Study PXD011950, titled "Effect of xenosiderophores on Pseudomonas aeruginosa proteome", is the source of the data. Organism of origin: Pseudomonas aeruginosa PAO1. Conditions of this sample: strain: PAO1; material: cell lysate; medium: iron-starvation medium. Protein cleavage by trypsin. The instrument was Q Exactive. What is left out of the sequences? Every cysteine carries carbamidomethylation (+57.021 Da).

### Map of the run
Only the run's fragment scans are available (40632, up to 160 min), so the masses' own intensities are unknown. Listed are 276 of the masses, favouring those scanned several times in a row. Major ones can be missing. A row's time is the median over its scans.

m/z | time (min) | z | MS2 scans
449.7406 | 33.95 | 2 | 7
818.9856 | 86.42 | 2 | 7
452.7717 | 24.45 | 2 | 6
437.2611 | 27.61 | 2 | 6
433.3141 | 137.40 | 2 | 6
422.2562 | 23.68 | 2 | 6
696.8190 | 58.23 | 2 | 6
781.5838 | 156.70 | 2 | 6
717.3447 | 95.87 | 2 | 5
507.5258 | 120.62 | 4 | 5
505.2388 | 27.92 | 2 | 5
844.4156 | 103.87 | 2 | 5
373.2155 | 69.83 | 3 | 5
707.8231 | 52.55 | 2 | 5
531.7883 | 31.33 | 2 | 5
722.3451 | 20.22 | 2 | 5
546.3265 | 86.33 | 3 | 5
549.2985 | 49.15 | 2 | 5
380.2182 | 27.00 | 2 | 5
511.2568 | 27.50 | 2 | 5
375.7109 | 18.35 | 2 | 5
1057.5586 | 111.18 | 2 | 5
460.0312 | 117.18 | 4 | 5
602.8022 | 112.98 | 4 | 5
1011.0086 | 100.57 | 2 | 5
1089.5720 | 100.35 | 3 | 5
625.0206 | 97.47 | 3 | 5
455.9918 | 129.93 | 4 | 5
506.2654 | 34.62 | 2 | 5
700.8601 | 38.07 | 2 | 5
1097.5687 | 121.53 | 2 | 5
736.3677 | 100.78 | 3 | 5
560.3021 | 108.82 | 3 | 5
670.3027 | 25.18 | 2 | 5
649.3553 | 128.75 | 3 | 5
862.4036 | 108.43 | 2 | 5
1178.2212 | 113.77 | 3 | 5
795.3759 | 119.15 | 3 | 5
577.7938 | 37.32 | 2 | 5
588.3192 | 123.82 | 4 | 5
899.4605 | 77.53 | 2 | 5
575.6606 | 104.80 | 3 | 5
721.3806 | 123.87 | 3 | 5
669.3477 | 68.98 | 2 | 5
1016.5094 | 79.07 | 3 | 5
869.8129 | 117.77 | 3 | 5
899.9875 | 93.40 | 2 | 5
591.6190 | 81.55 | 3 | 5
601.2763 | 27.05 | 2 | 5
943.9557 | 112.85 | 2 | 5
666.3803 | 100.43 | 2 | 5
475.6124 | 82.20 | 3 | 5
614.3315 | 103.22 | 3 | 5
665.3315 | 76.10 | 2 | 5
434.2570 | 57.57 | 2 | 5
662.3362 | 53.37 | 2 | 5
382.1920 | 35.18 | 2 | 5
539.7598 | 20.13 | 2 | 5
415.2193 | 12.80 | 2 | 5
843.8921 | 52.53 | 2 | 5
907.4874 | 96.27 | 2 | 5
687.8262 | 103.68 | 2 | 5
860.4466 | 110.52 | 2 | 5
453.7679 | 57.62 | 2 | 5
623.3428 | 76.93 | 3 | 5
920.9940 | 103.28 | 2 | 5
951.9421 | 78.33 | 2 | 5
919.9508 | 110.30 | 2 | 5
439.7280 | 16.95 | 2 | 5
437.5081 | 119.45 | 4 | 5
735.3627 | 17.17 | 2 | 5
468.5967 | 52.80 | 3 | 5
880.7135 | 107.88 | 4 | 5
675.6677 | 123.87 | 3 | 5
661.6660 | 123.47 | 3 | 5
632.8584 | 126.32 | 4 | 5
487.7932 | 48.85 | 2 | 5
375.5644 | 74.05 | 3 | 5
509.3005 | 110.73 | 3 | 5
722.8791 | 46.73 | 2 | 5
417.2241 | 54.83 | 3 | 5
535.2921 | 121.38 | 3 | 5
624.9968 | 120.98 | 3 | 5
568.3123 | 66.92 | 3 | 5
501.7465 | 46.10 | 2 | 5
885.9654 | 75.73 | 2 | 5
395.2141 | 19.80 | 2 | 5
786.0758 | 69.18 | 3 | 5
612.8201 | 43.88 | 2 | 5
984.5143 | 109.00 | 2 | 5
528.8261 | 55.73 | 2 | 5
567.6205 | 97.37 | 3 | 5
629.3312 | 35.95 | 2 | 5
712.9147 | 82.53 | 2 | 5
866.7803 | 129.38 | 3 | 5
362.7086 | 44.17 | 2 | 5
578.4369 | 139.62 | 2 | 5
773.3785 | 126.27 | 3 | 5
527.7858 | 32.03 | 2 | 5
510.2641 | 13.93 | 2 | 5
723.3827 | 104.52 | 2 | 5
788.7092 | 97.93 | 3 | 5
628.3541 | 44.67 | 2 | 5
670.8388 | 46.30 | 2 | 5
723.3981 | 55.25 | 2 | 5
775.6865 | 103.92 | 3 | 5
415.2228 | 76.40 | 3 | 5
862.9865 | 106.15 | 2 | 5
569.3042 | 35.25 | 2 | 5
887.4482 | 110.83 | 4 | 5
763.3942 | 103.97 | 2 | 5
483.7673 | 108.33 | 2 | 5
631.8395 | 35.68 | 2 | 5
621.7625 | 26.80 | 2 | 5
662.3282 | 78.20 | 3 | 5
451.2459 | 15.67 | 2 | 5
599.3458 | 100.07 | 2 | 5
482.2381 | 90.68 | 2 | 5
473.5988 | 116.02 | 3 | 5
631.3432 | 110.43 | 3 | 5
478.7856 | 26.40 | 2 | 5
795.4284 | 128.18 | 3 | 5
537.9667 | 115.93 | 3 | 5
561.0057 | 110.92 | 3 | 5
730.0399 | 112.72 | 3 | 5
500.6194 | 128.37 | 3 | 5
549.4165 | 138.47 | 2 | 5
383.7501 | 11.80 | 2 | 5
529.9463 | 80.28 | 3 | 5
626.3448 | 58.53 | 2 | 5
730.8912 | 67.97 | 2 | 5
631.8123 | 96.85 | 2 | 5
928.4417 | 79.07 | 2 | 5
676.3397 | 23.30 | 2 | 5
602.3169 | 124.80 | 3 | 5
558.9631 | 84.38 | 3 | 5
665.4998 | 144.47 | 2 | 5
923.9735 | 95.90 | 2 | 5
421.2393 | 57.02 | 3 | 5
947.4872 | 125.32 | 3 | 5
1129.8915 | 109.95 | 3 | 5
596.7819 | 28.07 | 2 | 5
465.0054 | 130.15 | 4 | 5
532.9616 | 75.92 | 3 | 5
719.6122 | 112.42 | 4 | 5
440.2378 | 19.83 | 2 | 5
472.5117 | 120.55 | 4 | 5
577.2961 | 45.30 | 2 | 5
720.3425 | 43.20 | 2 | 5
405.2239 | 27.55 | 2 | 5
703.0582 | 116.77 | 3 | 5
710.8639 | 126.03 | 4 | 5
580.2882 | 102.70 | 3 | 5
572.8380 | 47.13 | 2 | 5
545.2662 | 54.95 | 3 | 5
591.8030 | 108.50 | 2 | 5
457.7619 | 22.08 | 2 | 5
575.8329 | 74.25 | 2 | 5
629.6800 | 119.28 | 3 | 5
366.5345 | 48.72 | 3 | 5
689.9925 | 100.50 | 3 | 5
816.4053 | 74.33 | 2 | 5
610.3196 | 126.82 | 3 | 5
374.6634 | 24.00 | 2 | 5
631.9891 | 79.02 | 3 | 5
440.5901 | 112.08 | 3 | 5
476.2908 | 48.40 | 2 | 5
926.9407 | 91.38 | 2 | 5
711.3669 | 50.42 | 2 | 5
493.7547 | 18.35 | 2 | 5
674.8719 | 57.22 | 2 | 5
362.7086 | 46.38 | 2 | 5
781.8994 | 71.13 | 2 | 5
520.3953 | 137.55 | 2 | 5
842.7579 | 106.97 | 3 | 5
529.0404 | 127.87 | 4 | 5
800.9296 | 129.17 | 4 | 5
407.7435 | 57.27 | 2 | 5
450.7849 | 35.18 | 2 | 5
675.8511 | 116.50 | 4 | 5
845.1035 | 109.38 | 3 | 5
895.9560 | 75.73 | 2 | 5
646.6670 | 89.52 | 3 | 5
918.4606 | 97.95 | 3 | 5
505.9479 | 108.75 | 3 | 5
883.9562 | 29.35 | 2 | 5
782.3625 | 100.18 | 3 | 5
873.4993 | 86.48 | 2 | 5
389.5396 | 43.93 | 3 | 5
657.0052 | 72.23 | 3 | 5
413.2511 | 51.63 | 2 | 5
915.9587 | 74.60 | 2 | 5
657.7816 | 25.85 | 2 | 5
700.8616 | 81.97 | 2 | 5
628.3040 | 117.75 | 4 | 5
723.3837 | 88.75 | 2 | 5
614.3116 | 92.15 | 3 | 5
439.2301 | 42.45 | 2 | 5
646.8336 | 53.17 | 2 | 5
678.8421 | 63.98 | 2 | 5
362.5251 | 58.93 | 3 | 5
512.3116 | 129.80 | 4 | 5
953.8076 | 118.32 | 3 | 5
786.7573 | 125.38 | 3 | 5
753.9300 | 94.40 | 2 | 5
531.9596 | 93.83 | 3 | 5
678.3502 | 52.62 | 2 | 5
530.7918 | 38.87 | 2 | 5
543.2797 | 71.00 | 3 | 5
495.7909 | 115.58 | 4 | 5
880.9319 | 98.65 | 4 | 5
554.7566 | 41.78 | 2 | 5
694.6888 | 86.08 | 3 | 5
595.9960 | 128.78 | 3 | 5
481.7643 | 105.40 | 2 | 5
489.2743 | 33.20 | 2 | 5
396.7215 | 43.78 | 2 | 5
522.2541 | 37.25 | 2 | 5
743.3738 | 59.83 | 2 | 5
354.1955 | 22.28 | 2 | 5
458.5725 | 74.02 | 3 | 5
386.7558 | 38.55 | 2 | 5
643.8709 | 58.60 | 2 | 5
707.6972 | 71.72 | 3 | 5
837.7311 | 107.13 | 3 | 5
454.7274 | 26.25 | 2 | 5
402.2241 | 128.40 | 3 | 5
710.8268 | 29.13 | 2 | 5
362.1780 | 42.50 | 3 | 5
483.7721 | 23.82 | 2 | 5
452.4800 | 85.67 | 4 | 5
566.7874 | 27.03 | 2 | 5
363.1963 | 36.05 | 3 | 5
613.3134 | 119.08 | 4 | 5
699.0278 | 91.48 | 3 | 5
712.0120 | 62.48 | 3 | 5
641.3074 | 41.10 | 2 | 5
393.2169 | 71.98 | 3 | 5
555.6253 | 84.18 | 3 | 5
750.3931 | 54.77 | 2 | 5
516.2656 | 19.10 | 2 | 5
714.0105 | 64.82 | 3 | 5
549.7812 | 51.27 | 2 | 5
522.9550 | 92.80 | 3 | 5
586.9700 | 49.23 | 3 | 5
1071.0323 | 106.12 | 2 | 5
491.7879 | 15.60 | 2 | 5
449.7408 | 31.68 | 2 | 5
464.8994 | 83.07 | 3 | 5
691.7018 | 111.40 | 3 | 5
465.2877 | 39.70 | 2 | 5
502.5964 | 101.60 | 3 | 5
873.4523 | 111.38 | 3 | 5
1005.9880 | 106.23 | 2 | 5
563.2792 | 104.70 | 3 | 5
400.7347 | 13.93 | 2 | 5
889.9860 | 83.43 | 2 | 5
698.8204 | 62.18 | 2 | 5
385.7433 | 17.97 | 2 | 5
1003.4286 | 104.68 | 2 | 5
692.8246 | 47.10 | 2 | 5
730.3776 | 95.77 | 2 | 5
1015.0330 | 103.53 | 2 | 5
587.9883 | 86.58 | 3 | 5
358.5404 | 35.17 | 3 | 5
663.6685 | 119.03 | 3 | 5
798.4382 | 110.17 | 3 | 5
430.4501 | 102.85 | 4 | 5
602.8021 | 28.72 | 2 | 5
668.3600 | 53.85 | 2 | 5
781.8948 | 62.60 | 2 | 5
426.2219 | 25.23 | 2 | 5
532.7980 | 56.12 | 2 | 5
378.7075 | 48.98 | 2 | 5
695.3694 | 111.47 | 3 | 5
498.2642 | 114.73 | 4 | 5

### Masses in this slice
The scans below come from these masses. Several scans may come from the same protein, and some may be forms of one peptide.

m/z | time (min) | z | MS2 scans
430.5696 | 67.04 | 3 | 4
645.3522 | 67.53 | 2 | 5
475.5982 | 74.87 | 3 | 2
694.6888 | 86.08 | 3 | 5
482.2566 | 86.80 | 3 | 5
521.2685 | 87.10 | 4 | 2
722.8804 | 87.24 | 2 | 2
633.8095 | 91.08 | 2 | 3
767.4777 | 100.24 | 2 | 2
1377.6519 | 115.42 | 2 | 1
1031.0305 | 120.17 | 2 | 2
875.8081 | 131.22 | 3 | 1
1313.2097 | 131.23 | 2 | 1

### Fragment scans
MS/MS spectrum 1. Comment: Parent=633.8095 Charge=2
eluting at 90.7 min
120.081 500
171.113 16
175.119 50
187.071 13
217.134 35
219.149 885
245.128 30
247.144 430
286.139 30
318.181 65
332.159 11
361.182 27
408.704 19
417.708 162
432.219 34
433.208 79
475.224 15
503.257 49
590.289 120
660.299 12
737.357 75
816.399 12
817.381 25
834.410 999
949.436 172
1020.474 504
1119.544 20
Peptide candidates:
* FVADPFSAAGER, 0.99
Peak assignments:
immonium F 120.081
int. VA 171.113
y1 175.119
int. AD 187.071
int. PF-CO 217.134
a2 219.149
int. PF 245.128
b2 247.144
int. VAD 286.139
b3 318.181
int. PFS 332.159
y3 361.182
y8-H2O 2+ 408.704
y8 2+ 417.708
y4 432.219
b4 433.208
y9 2+ 475.224
y5 503.257
y6 590.289
y7 737.357
y8-H2O 816.399
b8-H2O 817.381
y8 834.410
y9 949.436
y10 1020.474
y11 1119.544

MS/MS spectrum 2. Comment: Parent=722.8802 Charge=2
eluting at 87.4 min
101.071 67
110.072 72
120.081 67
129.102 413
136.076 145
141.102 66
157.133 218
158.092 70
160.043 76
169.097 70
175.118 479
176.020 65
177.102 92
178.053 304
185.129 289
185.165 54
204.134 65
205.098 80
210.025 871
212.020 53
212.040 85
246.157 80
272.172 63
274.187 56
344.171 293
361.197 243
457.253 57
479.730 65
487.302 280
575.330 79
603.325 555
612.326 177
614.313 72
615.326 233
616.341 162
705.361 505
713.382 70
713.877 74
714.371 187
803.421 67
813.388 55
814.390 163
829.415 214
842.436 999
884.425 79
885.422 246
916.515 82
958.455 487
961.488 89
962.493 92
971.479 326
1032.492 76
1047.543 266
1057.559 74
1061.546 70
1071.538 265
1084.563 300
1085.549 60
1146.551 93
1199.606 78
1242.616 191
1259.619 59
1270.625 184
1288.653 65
Peptide candidates:
* GFRIEPEEIQAR, 0.99
Peak assignments:
immonium Q 101.071
immonium F 120.081
y1-NH3 158.092
y1 175.118
a2 177.102
b2 205.098
y2 246.157
b3-NH3 344.171
b3 361.197
b4-NH3 457.253
b8 2+ 479.730
y4 487.302
a5 575.330
b5 603.325
y10-NH3 2+ 612.326
y5 616.341
parent-H2O 2+ 713.877
parent-NH3 2+ 714.371
b7 829.415
y7 842.436
b8 958.455
y8 971.479
b9 1071.538
y9 1084.563
b10 1199.606
b11 1270.625

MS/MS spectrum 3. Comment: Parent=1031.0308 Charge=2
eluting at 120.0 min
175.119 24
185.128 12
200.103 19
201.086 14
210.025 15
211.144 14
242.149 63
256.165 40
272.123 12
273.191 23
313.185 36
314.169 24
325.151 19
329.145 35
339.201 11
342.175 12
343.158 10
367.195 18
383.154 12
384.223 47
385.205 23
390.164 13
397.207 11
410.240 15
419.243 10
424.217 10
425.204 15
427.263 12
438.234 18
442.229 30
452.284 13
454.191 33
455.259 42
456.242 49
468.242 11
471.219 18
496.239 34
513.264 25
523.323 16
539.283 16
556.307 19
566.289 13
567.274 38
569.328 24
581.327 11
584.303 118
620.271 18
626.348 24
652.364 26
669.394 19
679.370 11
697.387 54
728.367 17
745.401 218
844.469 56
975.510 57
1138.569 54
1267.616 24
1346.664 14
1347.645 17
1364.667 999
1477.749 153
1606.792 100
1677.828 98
Peptide candidates:
* AALQAELPEYMVPTQLMR, 0.99
Peak assignments:
y1 175.119
int. AL 185.128
int. QA 200.103
int. AE 201.086
int. LP 211.144
int. LQ 242.149
b3 256.165
int. ALQ 313.185
int. AEL 314.169
int. QAE 329.145
b4-NH3 367.195
b4 384.223
int. PEY 390.164
y3 419.243
a5 427.263
b5-NH3 438.234
int. LQAE 442.229
b5 455.259
a6 556.307
b6-H2O 566.289
b6-NH3 567.274
b6 584.303
int. PEYMV 620.271
a7 669.394
b7-H2O 679.370
b7 697.387
y6-NH3 728.367
y6 745.401
y7 844.469
y8 975.510
y9 1138.569
y10 1267.616
y11-H2O 1346.664
y11-NH3 1347.645
y11 1364.667
y12 1477.749
y13 1606.792
y14 1677.828

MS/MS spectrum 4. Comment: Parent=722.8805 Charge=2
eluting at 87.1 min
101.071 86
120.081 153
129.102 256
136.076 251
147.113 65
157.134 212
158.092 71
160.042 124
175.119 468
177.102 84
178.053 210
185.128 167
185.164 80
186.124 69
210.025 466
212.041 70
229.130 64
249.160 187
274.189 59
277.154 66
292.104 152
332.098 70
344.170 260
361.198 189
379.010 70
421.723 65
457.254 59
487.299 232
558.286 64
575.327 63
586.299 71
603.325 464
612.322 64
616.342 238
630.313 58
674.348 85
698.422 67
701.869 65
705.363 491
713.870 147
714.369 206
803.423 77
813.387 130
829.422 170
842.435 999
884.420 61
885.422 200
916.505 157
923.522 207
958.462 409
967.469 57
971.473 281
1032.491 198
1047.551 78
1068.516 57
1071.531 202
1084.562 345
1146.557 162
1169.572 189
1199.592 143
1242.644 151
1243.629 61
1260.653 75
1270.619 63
Same precursor as scan 2 and at about the same time. The peaks in common include scan 2's b9, b10, y1, y4, y5, y7, y8 and y9.
Peptide candidates:
* GFRIEPEEIQAR, 0.99
Peak assignments:
immonium Q 101.071
immonium F 120.081
y1-NH3 158.092
y1 175.119
a2 177.102
y2-NH3 229.130
b3-NH3 344.170
b3 361.198
y7 2+ 421.723
b4-NH3 457.254
y4 487.299
a5 575.327
b5-NH3 586.299
b5 603.325
y10-NH3 2+ 612.322
y5 616.342
parent-H2O 2+ 713.870
parent-NH3 2+ 714.369
b7 829.422
y7 842.435
b8 958.462
y8 971.473
b9 1071.531
y9 1084.562
b10 1199.592

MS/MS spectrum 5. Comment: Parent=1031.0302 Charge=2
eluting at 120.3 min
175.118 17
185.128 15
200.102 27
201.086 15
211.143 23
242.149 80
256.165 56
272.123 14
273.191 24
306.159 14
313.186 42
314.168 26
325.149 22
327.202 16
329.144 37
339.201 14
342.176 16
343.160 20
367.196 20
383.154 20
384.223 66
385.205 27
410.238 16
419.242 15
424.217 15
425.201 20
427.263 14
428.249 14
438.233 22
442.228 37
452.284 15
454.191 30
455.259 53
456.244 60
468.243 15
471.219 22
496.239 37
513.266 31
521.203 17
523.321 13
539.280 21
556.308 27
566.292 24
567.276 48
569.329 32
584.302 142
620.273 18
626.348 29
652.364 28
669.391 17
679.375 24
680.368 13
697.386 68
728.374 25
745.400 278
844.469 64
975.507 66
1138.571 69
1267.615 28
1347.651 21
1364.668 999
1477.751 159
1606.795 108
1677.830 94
Same precursor as scan 3 and at about the same time. Shared peaks include that scan's y7, y8, y9, y10, y11, y12, y13 and y14.
Peptide candidates:
* AALQAELPEYMVPTQLMR, 0.99
Peak assignments:
y1 175.118
int. AL 185.128
int. QA 200.102
int. AE 201.086
int. LP 211.143
int. LQ 242.149
b3 256.165
y2 306.159
int. ALQ 313.186
int. AEL 314.168
int. QAE 329.144
b4-NH3 367.196
b4 384.223
y3 419.242
a5 427.263
b5-NH3 438.233
int. LQAE 442.228
b5 455.259
int. PEYM 521.203
a6 556.308
b6-H2O 566.292
b6-NH3 567.276
b6 584.302
int. PEYMV 620.273
a7 669.391
b7-H2O 679.375
b7 697.386
y6-NH3 728.374
y6 745.400
y7 844.469
y8 975.507
y9 1138.571
y10 1267.615
y11-NH3 1347.651
y11 1364.668
y12 1477.751
y13 1606.795
y14 1677.830

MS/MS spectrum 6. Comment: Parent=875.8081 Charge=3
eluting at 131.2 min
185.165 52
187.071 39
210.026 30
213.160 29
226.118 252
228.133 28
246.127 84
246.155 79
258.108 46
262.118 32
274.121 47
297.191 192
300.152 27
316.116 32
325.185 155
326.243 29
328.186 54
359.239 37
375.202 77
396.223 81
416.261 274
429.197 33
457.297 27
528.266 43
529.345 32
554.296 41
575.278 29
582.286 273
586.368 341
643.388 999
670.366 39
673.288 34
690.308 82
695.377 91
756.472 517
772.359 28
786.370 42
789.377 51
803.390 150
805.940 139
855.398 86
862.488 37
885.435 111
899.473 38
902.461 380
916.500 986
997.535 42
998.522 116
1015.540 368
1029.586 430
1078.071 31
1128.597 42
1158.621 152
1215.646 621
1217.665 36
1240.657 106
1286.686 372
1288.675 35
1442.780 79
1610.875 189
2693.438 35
Peptide candidates:
* VLDAEFNLLPAGVAGELCIGGLGLAR, 0.99
Peak assignments:
a2 185.165
int. DA 187.071
b2 213.160
int. PAG 226.118
int. NL 228.133
int. LC-CO 246.127
y2 246.155
int. AGE 258.108
int. FN 262.118
int. LC 274.121
int. DAE 316.116
int. PAGV 325.185
b3 328.186
y3 359.239
int. FNL 375.202
int. PAGVA 396.223
y4 416.261
int. LDAE 429.197
b5 528.266
y5 529.345
y6 586.368
y7 643.388
y8 756.472
b7 789.377
y17 2+ 805.940
b8-NH3 885.435
y9-NH3 899.473
b8 902.461
y9 916.500
b9-H2O 997.535
b9-NH3 998.522
b9 1015.540
y10 1029.586
y11 1158.621
y12 1215.646
b12 1240.657
y13 1286.686
y15 1442.780
y17 1610.875

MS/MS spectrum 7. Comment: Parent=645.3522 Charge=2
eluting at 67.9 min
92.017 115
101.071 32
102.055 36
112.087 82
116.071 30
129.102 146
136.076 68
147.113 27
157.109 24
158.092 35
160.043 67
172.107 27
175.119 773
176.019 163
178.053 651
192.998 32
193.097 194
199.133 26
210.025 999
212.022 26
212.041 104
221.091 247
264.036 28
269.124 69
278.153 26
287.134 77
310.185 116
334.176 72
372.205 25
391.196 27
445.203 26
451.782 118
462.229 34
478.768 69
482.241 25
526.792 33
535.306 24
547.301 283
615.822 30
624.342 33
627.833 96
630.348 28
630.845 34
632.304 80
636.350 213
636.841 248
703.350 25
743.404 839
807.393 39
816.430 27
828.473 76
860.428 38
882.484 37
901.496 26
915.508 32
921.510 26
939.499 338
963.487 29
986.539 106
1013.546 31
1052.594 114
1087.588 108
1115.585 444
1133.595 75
Peptide candidates:
* GYLGRPALSAER, 0.99
Peak assignments:
immonium E 102.055
immonium R-NH3 112.087
immonium Y 136.076
y1-H2O 157.109
y1-NH3 158.092
y1 175.119
a2 193.097
b2 221.091
y2-NH3 287.134
b3 334.176
y7 2+ 372.205
b4 391.196
y4-NH3 445.203
y4 462.229
y9 2+ 478.768
y10-NH3 2+ 526.792
y10 2+ 535.306
b5 547.301
parent-H2O 2+ 636.350
parent-NH3 2+ 636.841
y7 743.404
b8 828.473
y8-NH3 882.484
b9 915.508
y9-NH3 939.499
b10 986.539
y10-NH3 1052.594
a11 1087.588
b11 1115.585

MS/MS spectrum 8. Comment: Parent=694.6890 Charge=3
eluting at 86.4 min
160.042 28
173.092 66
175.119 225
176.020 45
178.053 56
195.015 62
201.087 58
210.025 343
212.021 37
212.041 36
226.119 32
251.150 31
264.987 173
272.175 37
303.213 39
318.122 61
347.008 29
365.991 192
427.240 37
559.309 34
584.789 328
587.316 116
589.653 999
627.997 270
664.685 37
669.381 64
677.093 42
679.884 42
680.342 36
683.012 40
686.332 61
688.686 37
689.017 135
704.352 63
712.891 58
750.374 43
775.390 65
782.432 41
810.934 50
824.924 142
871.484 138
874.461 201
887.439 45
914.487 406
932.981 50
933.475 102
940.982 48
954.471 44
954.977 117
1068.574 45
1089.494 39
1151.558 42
Peptide candidates:
* AEDGERSPIGRPLGNVVCR, 0.99
Peak assignments:
a2 173.092
y1 175.119
b2 201.087
y2-NH3 318.122
b11 2+ 584.789
y16 3+ 589.653
y17 3+ 627.997
y12 2+ 669.381
parent-H2O 3+ 688.686
parent-NH3 3+ 689.017
y6 704.352
y13 2+ 712.891
b15 2+ 775.390
y14-NH3 2+ 782.432
b16 2+ 824.924
b17 2+ 874.461
y8 914.487
y17-NH3 2+ 932.981
y17-NH3 2+ 13C 933.475
b18 2+ 954.471

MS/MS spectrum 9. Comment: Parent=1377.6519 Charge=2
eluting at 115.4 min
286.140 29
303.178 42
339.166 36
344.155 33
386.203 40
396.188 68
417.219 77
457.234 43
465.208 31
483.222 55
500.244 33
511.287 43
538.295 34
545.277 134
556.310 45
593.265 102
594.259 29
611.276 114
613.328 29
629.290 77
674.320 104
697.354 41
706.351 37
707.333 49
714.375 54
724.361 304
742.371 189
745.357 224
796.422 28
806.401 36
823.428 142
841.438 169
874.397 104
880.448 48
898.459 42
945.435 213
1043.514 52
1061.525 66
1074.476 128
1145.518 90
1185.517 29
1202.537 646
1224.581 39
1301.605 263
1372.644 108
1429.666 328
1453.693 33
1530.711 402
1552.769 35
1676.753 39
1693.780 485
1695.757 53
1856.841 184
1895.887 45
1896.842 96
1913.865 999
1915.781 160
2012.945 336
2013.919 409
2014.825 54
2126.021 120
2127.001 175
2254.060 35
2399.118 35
Peptide candidates:
* EGVAGSQLVGYYTGAVGAEAEAEQNQR, 0.99
Peak assignments:
b3 286.140
y2 303.178
b4-H2O 339.166
int. AGSQ 344.155
int. GSQL 386.203
b5-H2O 396.188
y3 417.219
b6-H2O 483.222
y4 545.277
b7-H2O 611.276
b7 629.290
y5 674.320
a8 714.375
b8-H2O 724.361
b8 742.371
y6 745.357
b9-H2O 823.428
b9 841.438
y7 874.397
b10-H2O 880.448
b10 898.459
y8 945.435
b11-H2O 1043.514
b11 1061.525
y9 1074.476
y10 1145.518
y11-NH3 1185.517
y11 1202.537
b12 1224.581
y12 1301.605
y13 1372.644
y14 1429.666
b15 1453.693
y15 1530.711
b16 1552.769
y16-NH3 1676.753
y16 1693.780
y17 1856.841
y18-NH3 1896.842
y18 1913.865
y19 2012.945
y20 2126.021
y21 2254.060

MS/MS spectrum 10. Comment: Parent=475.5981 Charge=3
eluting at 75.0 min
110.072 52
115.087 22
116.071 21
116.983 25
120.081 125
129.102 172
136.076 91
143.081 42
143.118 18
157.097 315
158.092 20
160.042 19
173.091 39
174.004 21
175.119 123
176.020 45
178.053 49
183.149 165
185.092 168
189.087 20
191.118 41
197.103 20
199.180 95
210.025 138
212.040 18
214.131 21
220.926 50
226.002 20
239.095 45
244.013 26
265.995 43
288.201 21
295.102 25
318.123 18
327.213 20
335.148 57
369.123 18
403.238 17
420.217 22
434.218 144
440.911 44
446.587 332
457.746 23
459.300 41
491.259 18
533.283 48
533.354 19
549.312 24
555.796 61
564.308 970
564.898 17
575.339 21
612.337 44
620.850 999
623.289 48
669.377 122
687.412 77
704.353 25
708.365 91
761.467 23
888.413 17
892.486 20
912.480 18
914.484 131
Against scan 8, the neutral mass is about 657.27 Da lighter. The peaks in common include that scan's y1, y6, y8 and y12 2+.
Peptide candidates:
* SPIGRPLGNVVCR, 0.99
Peak assignments:
a2 157.097
y1-NH3 158.092
y1 175.119
b2 185.092
int. GR 214.131
y2-NH3 318.123
int. IGR 327.213
y2 335.148
y3 434.218
y12 3+ 446.587
y8 2+ 457.746
y4 533.283
y10-NH3 2+ 555.796
y10 2+ 564.308
y11-NH3 2+ 612.337
y11 2+ 620.850
y12 2+ 669.377
y6 704.353
y8 914.484

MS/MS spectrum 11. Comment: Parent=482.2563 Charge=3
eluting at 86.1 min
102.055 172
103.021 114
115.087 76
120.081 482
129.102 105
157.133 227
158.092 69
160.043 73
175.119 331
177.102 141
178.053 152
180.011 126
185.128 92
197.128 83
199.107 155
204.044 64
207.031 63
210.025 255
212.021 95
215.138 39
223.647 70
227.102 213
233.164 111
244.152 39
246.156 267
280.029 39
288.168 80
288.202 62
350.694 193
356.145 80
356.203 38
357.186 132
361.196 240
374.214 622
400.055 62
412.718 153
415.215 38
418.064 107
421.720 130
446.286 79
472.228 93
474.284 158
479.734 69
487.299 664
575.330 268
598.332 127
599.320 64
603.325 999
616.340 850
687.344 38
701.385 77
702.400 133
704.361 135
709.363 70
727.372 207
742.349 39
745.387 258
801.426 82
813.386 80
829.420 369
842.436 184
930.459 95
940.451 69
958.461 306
The same neutral mass as scan 4, at another charge. Shared peaks include scan 4's b5, b7, b8, y1, y4, y5, y7 and y7 2+.
Peptide candidates:
* GFRIEPEEIQAR, 0.99
Peak assignments:
immonium E 102.055
immonium F 120.081
y1-NH3 158.092
y1 175.119
a2 177.102
int. EP-CO 199.107
int. EP 227.102
y4 2+ 244.152
y2 246.156
b6 2+ 350.694
int. EPE 356.145
y3-H2O 356.203
y3-NH3 357.186
b3 361.196
y3 374.214
y7-H2O 2+ 412.718
b7 2+ 415.215
y7 2+ 421.720
a4 446.286
b4 474.284
b8 2+ 479.734
y4 487.299
a5 575.330
y5-H2O 598.332
y5-NH3 599.320
b5 603.325
y5 616.340
y6-H2O 727.372
y6 745.387
a7 801.426
b7 829.420
y7 842.436
b8-H2O 940.451
b8 958.461

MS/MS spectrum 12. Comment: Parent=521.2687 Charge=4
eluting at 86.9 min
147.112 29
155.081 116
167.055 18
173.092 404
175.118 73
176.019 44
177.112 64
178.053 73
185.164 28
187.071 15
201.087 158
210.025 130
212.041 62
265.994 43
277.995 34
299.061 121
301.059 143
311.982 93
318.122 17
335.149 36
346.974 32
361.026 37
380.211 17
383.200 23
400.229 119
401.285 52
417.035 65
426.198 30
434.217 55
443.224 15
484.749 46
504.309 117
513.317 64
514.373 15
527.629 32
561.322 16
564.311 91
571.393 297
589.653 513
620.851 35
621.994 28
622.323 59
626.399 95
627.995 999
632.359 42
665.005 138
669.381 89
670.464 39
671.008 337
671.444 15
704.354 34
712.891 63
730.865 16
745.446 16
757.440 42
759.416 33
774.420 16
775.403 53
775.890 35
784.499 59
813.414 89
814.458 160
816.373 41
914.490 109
The same neutral mass as scan 8, in a different charge state and at about the same time. Recurring here: scan 8's b15 2+, y1, y6, y8, y12 2+, y13 2+, y16 3+ and y17 3+.
Peptide candidates:
* AEDGERSPIGRPLGNVVCR, 0.99
Peak assignments:
a2 173.092
y1 175.118
int. GE 187.071
b2 201.087
y2-NH3 318.122
y2 335.149
y3 434.217
y14 3+ 527.629
y10 2+ 564.311
y16 3+ 589.653
y11 2+ 620.851
y17 3+ 627.995
y12 2+ 669.381
y18 3+ 671.008
y6 704.354
y13 2+ 712.891
b15 2+ 775.403
y8 914.490

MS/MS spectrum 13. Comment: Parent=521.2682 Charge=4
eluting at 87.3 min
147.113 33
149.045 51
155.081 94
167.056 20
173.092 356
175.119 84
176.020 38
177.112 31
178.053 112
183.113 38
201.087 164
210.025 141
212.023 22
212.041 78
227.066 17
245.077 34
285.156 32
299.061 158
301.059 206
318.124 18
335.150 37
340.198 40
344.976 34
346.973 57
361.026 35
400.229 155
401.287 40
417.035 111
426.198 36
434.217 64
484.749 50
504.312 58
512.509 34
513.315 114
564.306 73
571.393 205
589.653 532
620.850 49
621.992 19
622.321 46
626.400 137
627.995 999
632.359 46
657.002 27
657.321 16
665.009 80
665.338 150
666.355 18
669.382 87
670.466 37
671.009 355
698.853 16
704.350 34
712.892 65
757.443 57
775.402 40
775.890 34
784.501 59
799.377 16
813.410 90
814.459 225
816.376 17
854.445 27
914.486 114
Same neutral mass as scan 8, in a different charge state. The peaks in common include scan 8's b2, y1, y6, y8, y12 2+, y13 2+, y16 3+ and y17 3+.
Peptide candidates:
* AEDGERSPIGRPLGNVVCR, 0.99
Peak assignments:
a2 173.092
y1 175.119
b2 201.087
int. ED-H2O 227.066
int. ED 245.077
int. LGN 285.156
y2-NH3 318.124
y2 335.150
y3 434.217
y10 2+ 564.306
y16 3+ 589.653
y11 2+ 620.850
y17 3+ 627.995
y12 2+ 669.382
y18 3+ 671.009
y6 704.350
y13 2+ 712.892
y8 914.486

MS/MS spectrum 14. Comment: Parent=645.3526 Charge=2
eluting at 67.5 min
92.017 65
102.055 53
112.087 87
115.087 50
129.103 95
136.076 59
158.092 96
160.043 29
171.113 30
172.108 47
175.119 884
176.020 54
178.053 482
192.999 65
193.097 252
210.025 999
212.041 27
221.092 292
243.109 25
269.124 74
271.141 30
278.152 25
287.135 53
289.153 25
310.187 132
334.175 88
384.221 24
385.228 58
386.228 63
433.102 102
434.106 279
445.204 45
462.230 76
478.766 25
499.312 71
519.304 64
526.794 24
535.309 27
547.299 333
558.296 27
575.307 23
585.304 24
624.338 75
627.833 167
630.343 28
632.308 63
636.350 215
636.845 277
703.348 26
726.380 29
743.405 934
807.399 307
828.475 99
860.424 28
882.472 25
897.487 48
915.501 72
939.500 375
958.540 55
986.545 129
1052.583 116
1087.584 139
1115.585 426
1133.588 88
The same precursor as scan 7 and at about the same time. The peaks in common include that scan's b9, b10, b11, y1, y4, y7, y9 2+ and y10 2+.
Peptide candidates:
* GYLGRPALSAER, 0.99
Peak assignments:
immonium E 102.055
immonium R-NH3 112.087
immonium Y 136.076
y1-NH3 158.092
int. LG 171.113
y1 175.119
a2 193.097
b2 221.092
y2-NH3 287.135
b3 334.175
y4-NH3 445.204
y4 462.230
y9 2+ 478.766
a5 519.304
y10-NH3 2+ 526.794
y10 2+ 535.309
b5 547.299
b11 2+ 558.296
parent-H2O 2+ 636.350
parent-NH3 2+ 636.845
y7-NH3 726.380
y7 743.405
b8 828.475
y8-NH3 882.472
b9-H2O 897.487
b9 915.501
y9-NH3 939.500
a10 958.540
b10 986.545
y10-NH3 1052.583
a11 1087.584
b11 1115.585

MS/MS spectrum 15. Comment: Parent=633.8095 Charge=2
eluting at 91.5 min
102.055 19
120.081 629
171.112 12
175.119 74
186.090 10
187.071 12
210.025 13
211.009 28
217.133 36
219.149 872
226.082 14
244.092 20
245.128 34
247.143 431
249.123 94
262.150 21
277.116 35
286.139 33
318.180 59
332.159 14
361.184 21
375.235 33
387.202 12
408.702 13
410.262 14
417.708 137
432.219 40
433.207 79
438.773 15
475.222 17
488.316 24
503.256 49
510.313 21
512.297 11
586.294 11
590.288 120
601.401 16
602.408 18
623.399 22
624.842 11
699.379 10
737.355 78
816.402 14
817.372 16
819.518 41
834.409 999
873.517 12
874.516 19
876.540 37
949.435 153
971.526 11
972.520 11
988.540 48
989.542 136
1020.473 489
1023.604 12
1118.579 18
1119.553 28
Same precursor as scan 1. The peaks in common include scan 1's y5, y6, y7, y8, y8 2+, y9, y9 2+ and y10.
Peptide candidates:
* FVADPFSAAGER, 0.99
Peak assignments:
immonium E 102.055
immonium F 120.081
int. VA 171.112
y1 175.119
int. AD 187.071
int. PF-CO 217.133
a2 219.149
int. PF 245.128
b2 247.143
int. VAD 286.139
b3 318.180
int. PFS 332.159
y3 361.184
y8-H2O 2+ 408.702
y8 2+ 417.708
y4 432.219
b4 433.207
y9 2+ 475.222
y5 503.256
y6 590.288
y7 737.355
y8-H2O 816.402
y8 834.409
y9 949.435
y10 1020.473

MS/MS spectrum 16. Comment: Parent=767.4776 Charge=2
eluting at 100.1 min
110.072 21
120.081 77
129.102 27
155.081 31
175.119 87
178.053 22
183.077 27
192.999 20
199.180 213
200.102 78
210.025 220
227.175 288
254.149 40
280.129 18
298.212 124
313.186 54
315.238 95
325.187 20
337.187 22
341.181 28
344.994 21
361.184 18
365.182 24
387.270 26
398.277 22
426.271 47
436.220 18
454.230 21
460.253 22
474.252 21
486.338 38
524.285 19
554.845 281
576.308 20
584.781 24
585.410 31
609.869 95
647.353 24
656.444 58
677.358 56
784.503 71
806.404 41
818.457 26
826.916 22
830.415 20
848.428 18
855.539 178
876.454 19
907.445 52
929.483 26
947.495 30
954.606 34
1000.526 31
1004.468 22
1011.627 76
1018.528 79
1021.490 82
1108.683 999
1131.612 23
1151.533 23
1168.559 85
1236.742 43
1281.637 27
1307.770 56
Peptide candidates:
* LLAQPGVAQAVVVIR, 0.99
Peak assignments:
int. PG 155.081
y1 175.119
a2 199.180
int. AQ 200.102
b2 227.175
int. PGV 254.149
b3 298.212
int. LAQ 313.186
int. PGVA 325.187
y3 387.270
a4 398.277
b4 426.271
y4 486.338
int. PGVAQA 524.285
y11 2+ 554.845
y5 585.410
y6 656.444
y7 784.503
y8 855.539
y9 954.606
y10 1011.627
y11 1108.683
y12 1236.742
y13 1307.770
Another precursor seems to contribute: EAPLHVSNVAIFNTETSKADR (3+, m/z 767.06): y3 361.184, y5 576.308, b6 647.353, y6 677.358, y7 806.404, b8 848.428, y8 907.445, b9 947.495, b10 1018.528, y9 1021.490, b11 1131.612, y10 1168.559, y11 1281.637

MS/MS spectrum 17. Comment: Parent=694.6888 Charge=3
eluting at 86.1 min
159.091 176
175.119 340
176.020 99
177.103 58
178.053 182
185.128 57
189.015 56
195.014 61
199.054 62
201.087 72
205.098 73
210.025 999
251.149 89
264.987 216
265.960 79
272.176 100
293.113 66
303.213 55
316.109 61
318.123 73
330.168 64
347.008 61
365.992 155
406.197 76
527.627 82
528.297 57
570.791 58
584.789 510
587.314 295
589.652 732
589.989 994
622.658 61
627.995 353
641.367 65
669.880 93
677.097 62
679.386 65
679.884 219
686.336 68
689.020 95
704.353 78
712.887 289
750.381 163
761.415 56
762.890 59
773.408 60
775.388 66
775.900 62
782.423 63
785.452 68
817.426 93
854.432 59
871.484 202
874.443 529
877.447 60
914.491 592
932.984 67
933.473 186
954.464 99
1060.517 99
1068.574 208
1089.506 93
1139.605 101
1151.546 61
Same precursor as scan 8 and at about the same time. The peaks in common include scan 8's b17 2+, b18 2+, y1, y6, y8, y13 2+, y16 3+ and y17 3+.
Peptide candidates:
* AEDGERSPIGRPLGNVVCR, 0.99
Peak assignments:
y1 175.119
b2 201.087
b3 316.109
y2-NH3 318.123
b11 2+ 584.789
y16 3+ 589.652
y16 3+ 13C 589.989
y17 3+ 627.995
parent-NH3 3+ 689.020
y6 704.353
y13 2+ 712.887
b15 2+ 775.388
y14-NH3 2+ 782.423
y7 817.426
b17 2+ 874.443
y8 914.491
y17-NH3 2+ 932.984
b18 2+ 954.464
b11-NH3 1151.546

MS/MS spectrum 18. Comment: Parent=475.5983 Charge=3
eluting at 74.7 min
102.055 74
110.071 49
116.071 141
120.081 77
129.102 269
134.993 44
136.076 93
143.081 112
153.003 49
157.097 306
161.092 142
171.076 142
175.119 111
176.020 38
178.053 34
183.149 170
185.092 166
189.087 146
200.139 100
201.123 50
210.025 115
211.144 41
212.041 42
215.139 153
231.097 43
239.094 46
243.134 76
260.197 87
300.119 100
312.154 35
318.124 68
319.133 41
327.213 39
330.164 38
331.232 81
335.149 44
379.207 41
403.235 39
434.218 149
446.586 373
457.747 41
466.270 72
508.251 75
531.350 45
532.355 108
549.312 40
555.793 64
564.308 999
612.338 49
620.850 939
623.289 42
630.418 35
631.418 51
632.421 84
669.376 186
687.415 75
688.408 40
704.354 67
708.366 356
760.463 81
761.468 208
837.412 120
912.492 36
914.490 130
The same precursor as scan 10 and at about the same time. Recurring here: that scan's y3, y6, y8, y8 2+, y10 2+, y11 2+, y12 2+ and y12 3+.
Peptide candidates:
* SPIGRPLGNVVCR, 0.99
Peak assignments:
a2 157.097
y1 175.119
int. PI-CO 183.149
b2 185.092
int. PI 211.144
y2-NH3 318.124
int. IGR 327.213
y2 335.149
y3 434.218
y12 3+ 446.586
y8 2+ 457.747
y10-NH3 2+ 555.793
y10 2+ 564.308
y11-NH3 2+ 612.338
y11 2+ 620.850
y12 2+ 669.376
y6 704.354
y8 914.490

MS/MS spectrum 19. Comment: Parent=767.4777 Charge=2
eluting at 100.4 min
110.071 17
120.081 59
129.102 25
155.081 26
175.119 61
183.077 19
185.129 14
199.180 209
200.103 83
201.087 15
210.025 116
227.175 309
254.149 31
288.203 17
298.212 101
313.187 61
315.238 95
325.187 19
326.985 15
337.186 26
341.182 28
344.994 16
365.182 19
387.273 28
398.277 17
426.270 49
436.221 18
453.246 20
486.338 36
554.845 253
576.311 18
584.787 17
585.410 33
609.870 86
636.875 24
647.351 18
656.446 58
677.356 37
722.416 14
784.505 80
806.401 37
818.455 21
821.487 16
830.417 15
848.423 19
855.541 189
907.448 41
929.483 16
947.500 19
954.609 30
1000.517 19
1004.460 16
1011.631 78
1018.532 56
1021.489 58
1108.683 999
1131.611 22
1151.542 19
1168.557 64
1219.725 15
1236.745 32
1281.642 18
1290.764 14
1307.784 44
The same precursor as scan 16 and at about the same time. Shared peaks include that scan's y7, y8, y9, y10, y11, y11 2+, y12 and y13.
Peptide candidates:
* LLAQPGVAQAVVVIR, 0.99
Peak assignments:
int. PG 155.081
y1 175.119
int. LA 185.129
a2 199.180
int. AQ 200.103
b2 227.175
int. PGV 254.149
y2 288.203
b3 298.212
int. LAQ 313.187
int. PGVA 325.187
y3 387.273
a4 398.277
b4 426.270
int. PGVAQ 453.246
y4 486.338
y11 2+ 554.845
y5 585.410
y6 656.446
y7 784.505
y8 855.541
y9 954.609
y10 1011.631
y11 1108.683
y12-NH3 1219.725
y12 1236.745
y13-NH3 1290.764
y13 1307.784

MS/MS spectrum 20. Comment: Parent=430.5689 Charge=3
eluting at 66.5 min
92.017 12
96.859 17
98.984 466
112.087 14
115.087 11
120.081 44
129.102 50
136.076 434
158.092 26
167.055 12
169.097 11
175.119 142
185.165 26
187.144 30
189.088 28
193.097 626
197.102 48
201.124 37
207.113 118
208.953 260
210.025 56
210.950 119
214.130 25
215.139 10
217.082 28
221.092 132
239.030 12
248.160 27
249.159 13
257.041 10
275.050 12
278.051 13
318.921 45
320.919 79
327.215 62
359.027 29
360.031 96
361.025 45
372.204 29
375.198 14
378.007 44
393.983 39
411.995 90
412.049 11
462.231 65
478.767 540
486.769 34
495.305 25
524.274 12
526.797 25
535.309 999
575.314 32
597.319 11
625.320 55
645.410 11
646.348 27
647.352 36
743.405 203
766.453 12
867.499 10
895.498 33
The same neutral mass as scan 7, at another charge. Shared peaks include scan 7's b2, y1, y4, y7, y7 2+, y9 2+ and y10 2+.
Peptide candidates:
* GYLGRPALSAER, 0.98
Peak assignments:
immonium R-NH3 112.087
immonium Y 136.076
y1-NH3 158.092
int. PA 169.097
y1 175.119
a2 193.097
int. LS 201.124
int. GR 214.130
b2 221.092
int. LGR 327.215
y7 2+ 372.204
y3 375.198
y4 462.231
y9 2+ 478.767
y10-NH3 2+ 526.797
y10 2+ 535.309
y5 575.314
y6 646.348
y7 743.405

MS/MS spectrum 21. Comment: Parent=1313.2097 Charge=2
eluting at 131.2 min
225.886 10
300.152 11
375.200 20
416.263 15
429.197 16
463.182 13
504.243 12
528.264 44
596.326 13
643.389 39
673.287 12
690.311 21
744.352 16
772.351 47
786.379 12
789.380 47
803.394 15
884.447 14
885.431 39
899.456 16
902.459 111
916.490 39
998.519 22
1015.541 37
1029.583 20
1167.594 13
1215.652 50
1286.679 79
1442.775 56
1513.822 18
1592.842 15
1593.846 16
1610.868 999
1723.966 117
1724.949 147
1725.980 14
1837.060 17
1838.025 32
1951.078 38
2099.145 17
The same neutral mass as scan 6, in a different charge state and at about the same time. The peaks in common include scan 6's y4, y7, y9, y10, y12, y13, y15 and y17.
Peptide candidates:
* VLDAEFNLLPAGVAGELCIGGLGLAR, 0.99
Peak assignments:
int. FNL 375.200
y4 416.263
int. LDAE 429.197
int. DAEF 463.182
int. EFNL 504.243
b5 528.264
y7 643.389
b7-NH3 772.351
b7 789.380
b8-H2O 884.447
b8-NH3 885.431
b8 902.459
y9 916.490
b9-NH3 998.519
b9 1015.541
y10 1029.583
y12 1215.652
y13 1286.679
y15 1442.775
y16 1513.822
y17-H2O 1592.842
y17-NH3 1593.846
y17 1610.868
y18 1723.966
y19 1837.060
y20 1951.078

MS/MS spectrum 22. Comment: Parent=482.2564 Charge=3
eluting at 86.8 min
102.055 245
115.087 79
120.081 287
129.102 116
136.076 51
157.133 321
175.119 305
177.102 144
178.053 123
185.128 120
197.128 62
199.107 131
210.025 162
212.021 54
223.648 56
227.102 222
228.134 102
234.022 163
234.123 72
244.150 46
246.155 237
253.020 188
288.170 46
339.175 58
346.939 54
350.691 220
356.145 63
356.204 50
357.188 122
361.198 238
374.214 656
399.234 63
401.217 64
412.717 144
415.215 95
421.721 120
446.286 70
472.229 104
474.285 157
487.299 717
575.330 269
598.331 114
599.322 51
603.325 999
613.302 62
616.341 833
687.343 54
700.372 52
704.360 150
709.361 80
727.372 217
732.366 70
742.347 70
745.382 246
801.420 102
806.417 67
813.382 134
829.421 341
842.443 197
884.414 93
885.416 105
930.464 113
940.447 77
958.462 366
Same precursor as scan 11. The peaks in common include scan 11's y2, y3, y4, y4 2+, y5, y6, y7 and y7 2+.
Peptide candidates:
* GFRIEPEEIQAR, 0.99
Peak assignments:
immonium E 102.055
immonium F 120.081
y1 175.119
a2 177.102
int. EP-CO 199.107
int. EP 227.102
y4 2+ 244.150
y2 246.155
b6 2+ 350.691
int. EPE 356.145
y3-H2O 356.204
y3-NH3 357.188
b3 361.198
y3 374.214
int. RIE 399.234
y7-H2O 2+ 412.717
b7 2+ 415.215
y7 2+ 421.721
a4 446.286
b4 474.285
y4 487.299
a5 575.330
y5-H2O 598.331
b5 603.325
y5 616.341
b6 700.372
y6-H2O 727.372
y6 745.382
a7 801.420
b7 829.421
y7 842.443
a8 930.464
b8-H2O 940.447
b8 958.462

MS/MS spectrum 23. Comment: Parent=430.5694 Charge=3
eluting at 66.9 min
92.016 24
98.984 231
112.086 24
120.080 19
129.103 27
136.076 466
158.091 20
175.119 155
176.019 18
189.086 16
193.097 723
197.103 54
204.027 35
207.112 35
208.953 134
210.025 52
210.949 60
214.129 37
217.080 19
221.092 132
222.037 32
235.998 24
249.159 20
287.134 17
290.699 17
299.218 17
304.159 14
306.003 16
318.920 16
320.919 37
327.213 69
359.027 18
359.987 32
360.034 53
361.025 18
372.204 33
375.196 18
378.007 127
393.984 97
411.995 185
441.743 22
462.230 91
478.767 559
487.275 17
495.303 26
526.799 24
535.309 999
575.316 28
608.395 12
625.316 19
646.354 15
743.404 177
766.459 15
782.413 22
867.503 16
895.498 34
The same precursor as scan 20 and at about the same time. The peaks in common include scan 20's y3, y4, y5, y6, y7, y7 2+, y9 2+ and y10 2+.
Peptide candidates:
* GYLGRPALSAER, 0.98
Peak assignments:
immonium R-NH3 112.086
immonium Y 136.076
y1-NH3 158.091
y1 175.119
a2 193.097
int. GR 214.129
b2 221.092
y2-NH3 287.134
y2 304.159
int. LGR 327.213
y7 2+ 372.204
y3 375.196
y8-NH3 2+ 441.743
y4 462.230
y9 2+ 478.767
y10-NH3 2+ 526.799
y10 2+ 535.309
y5 575.316
y6 646.354
y7 743.404

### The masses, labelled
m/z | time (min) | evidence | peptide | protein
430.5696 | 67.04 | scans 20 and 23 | GYLGRPALSAER | pvdL
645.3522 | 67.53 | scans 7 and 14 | GYLGRPALSAER | pvdL
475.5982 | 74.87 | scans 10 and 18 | SPIGRPLGNVVCR | pvdL
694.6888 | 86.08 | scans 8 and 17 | AEDGERSPIGRPLGNVVCR | pvdL
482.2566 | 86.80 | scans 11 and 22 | GFRIEPEEIQAR | pvdL
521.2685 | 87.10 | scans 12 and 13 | AEDGERSPIGRPLGNVVCR | pvdL
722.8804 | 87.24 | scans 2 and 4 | GFRIEPEEIQAR | pvdL
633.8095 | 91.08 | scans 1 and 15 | FVADPFSAAGER | pvdL
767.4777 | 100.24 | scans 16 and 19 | LLAQPGVAQAVVVIR | pvdL
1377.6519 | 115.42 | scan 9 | EGVAGSQLVGYYTGAVGAEAEAEQNQR | pvdL
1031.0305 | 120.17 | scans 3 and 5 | AALQAELPEYMVPTQLMR | pvdL
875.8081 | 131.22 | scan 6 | VLDAEFNLLPAGVAGELCIGGLGLAR | pvdL
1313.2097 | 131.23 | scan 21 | VLDAEFNLLPAGVAGELCIGGLGLAR | pvdL

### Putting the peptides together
- Scans 1, 2, 3, 4, 5, 6, 7, 8, 9, 10, 11, 12, 13, 14, 15, 16, 17, 18, 19, 20, 21, 22 and 23: 9 peptides of PvdL (pvdL, Q9I157). These scans cover residues 1434-1502, 1532-1585 and 1588-1605 of its 4342 residues.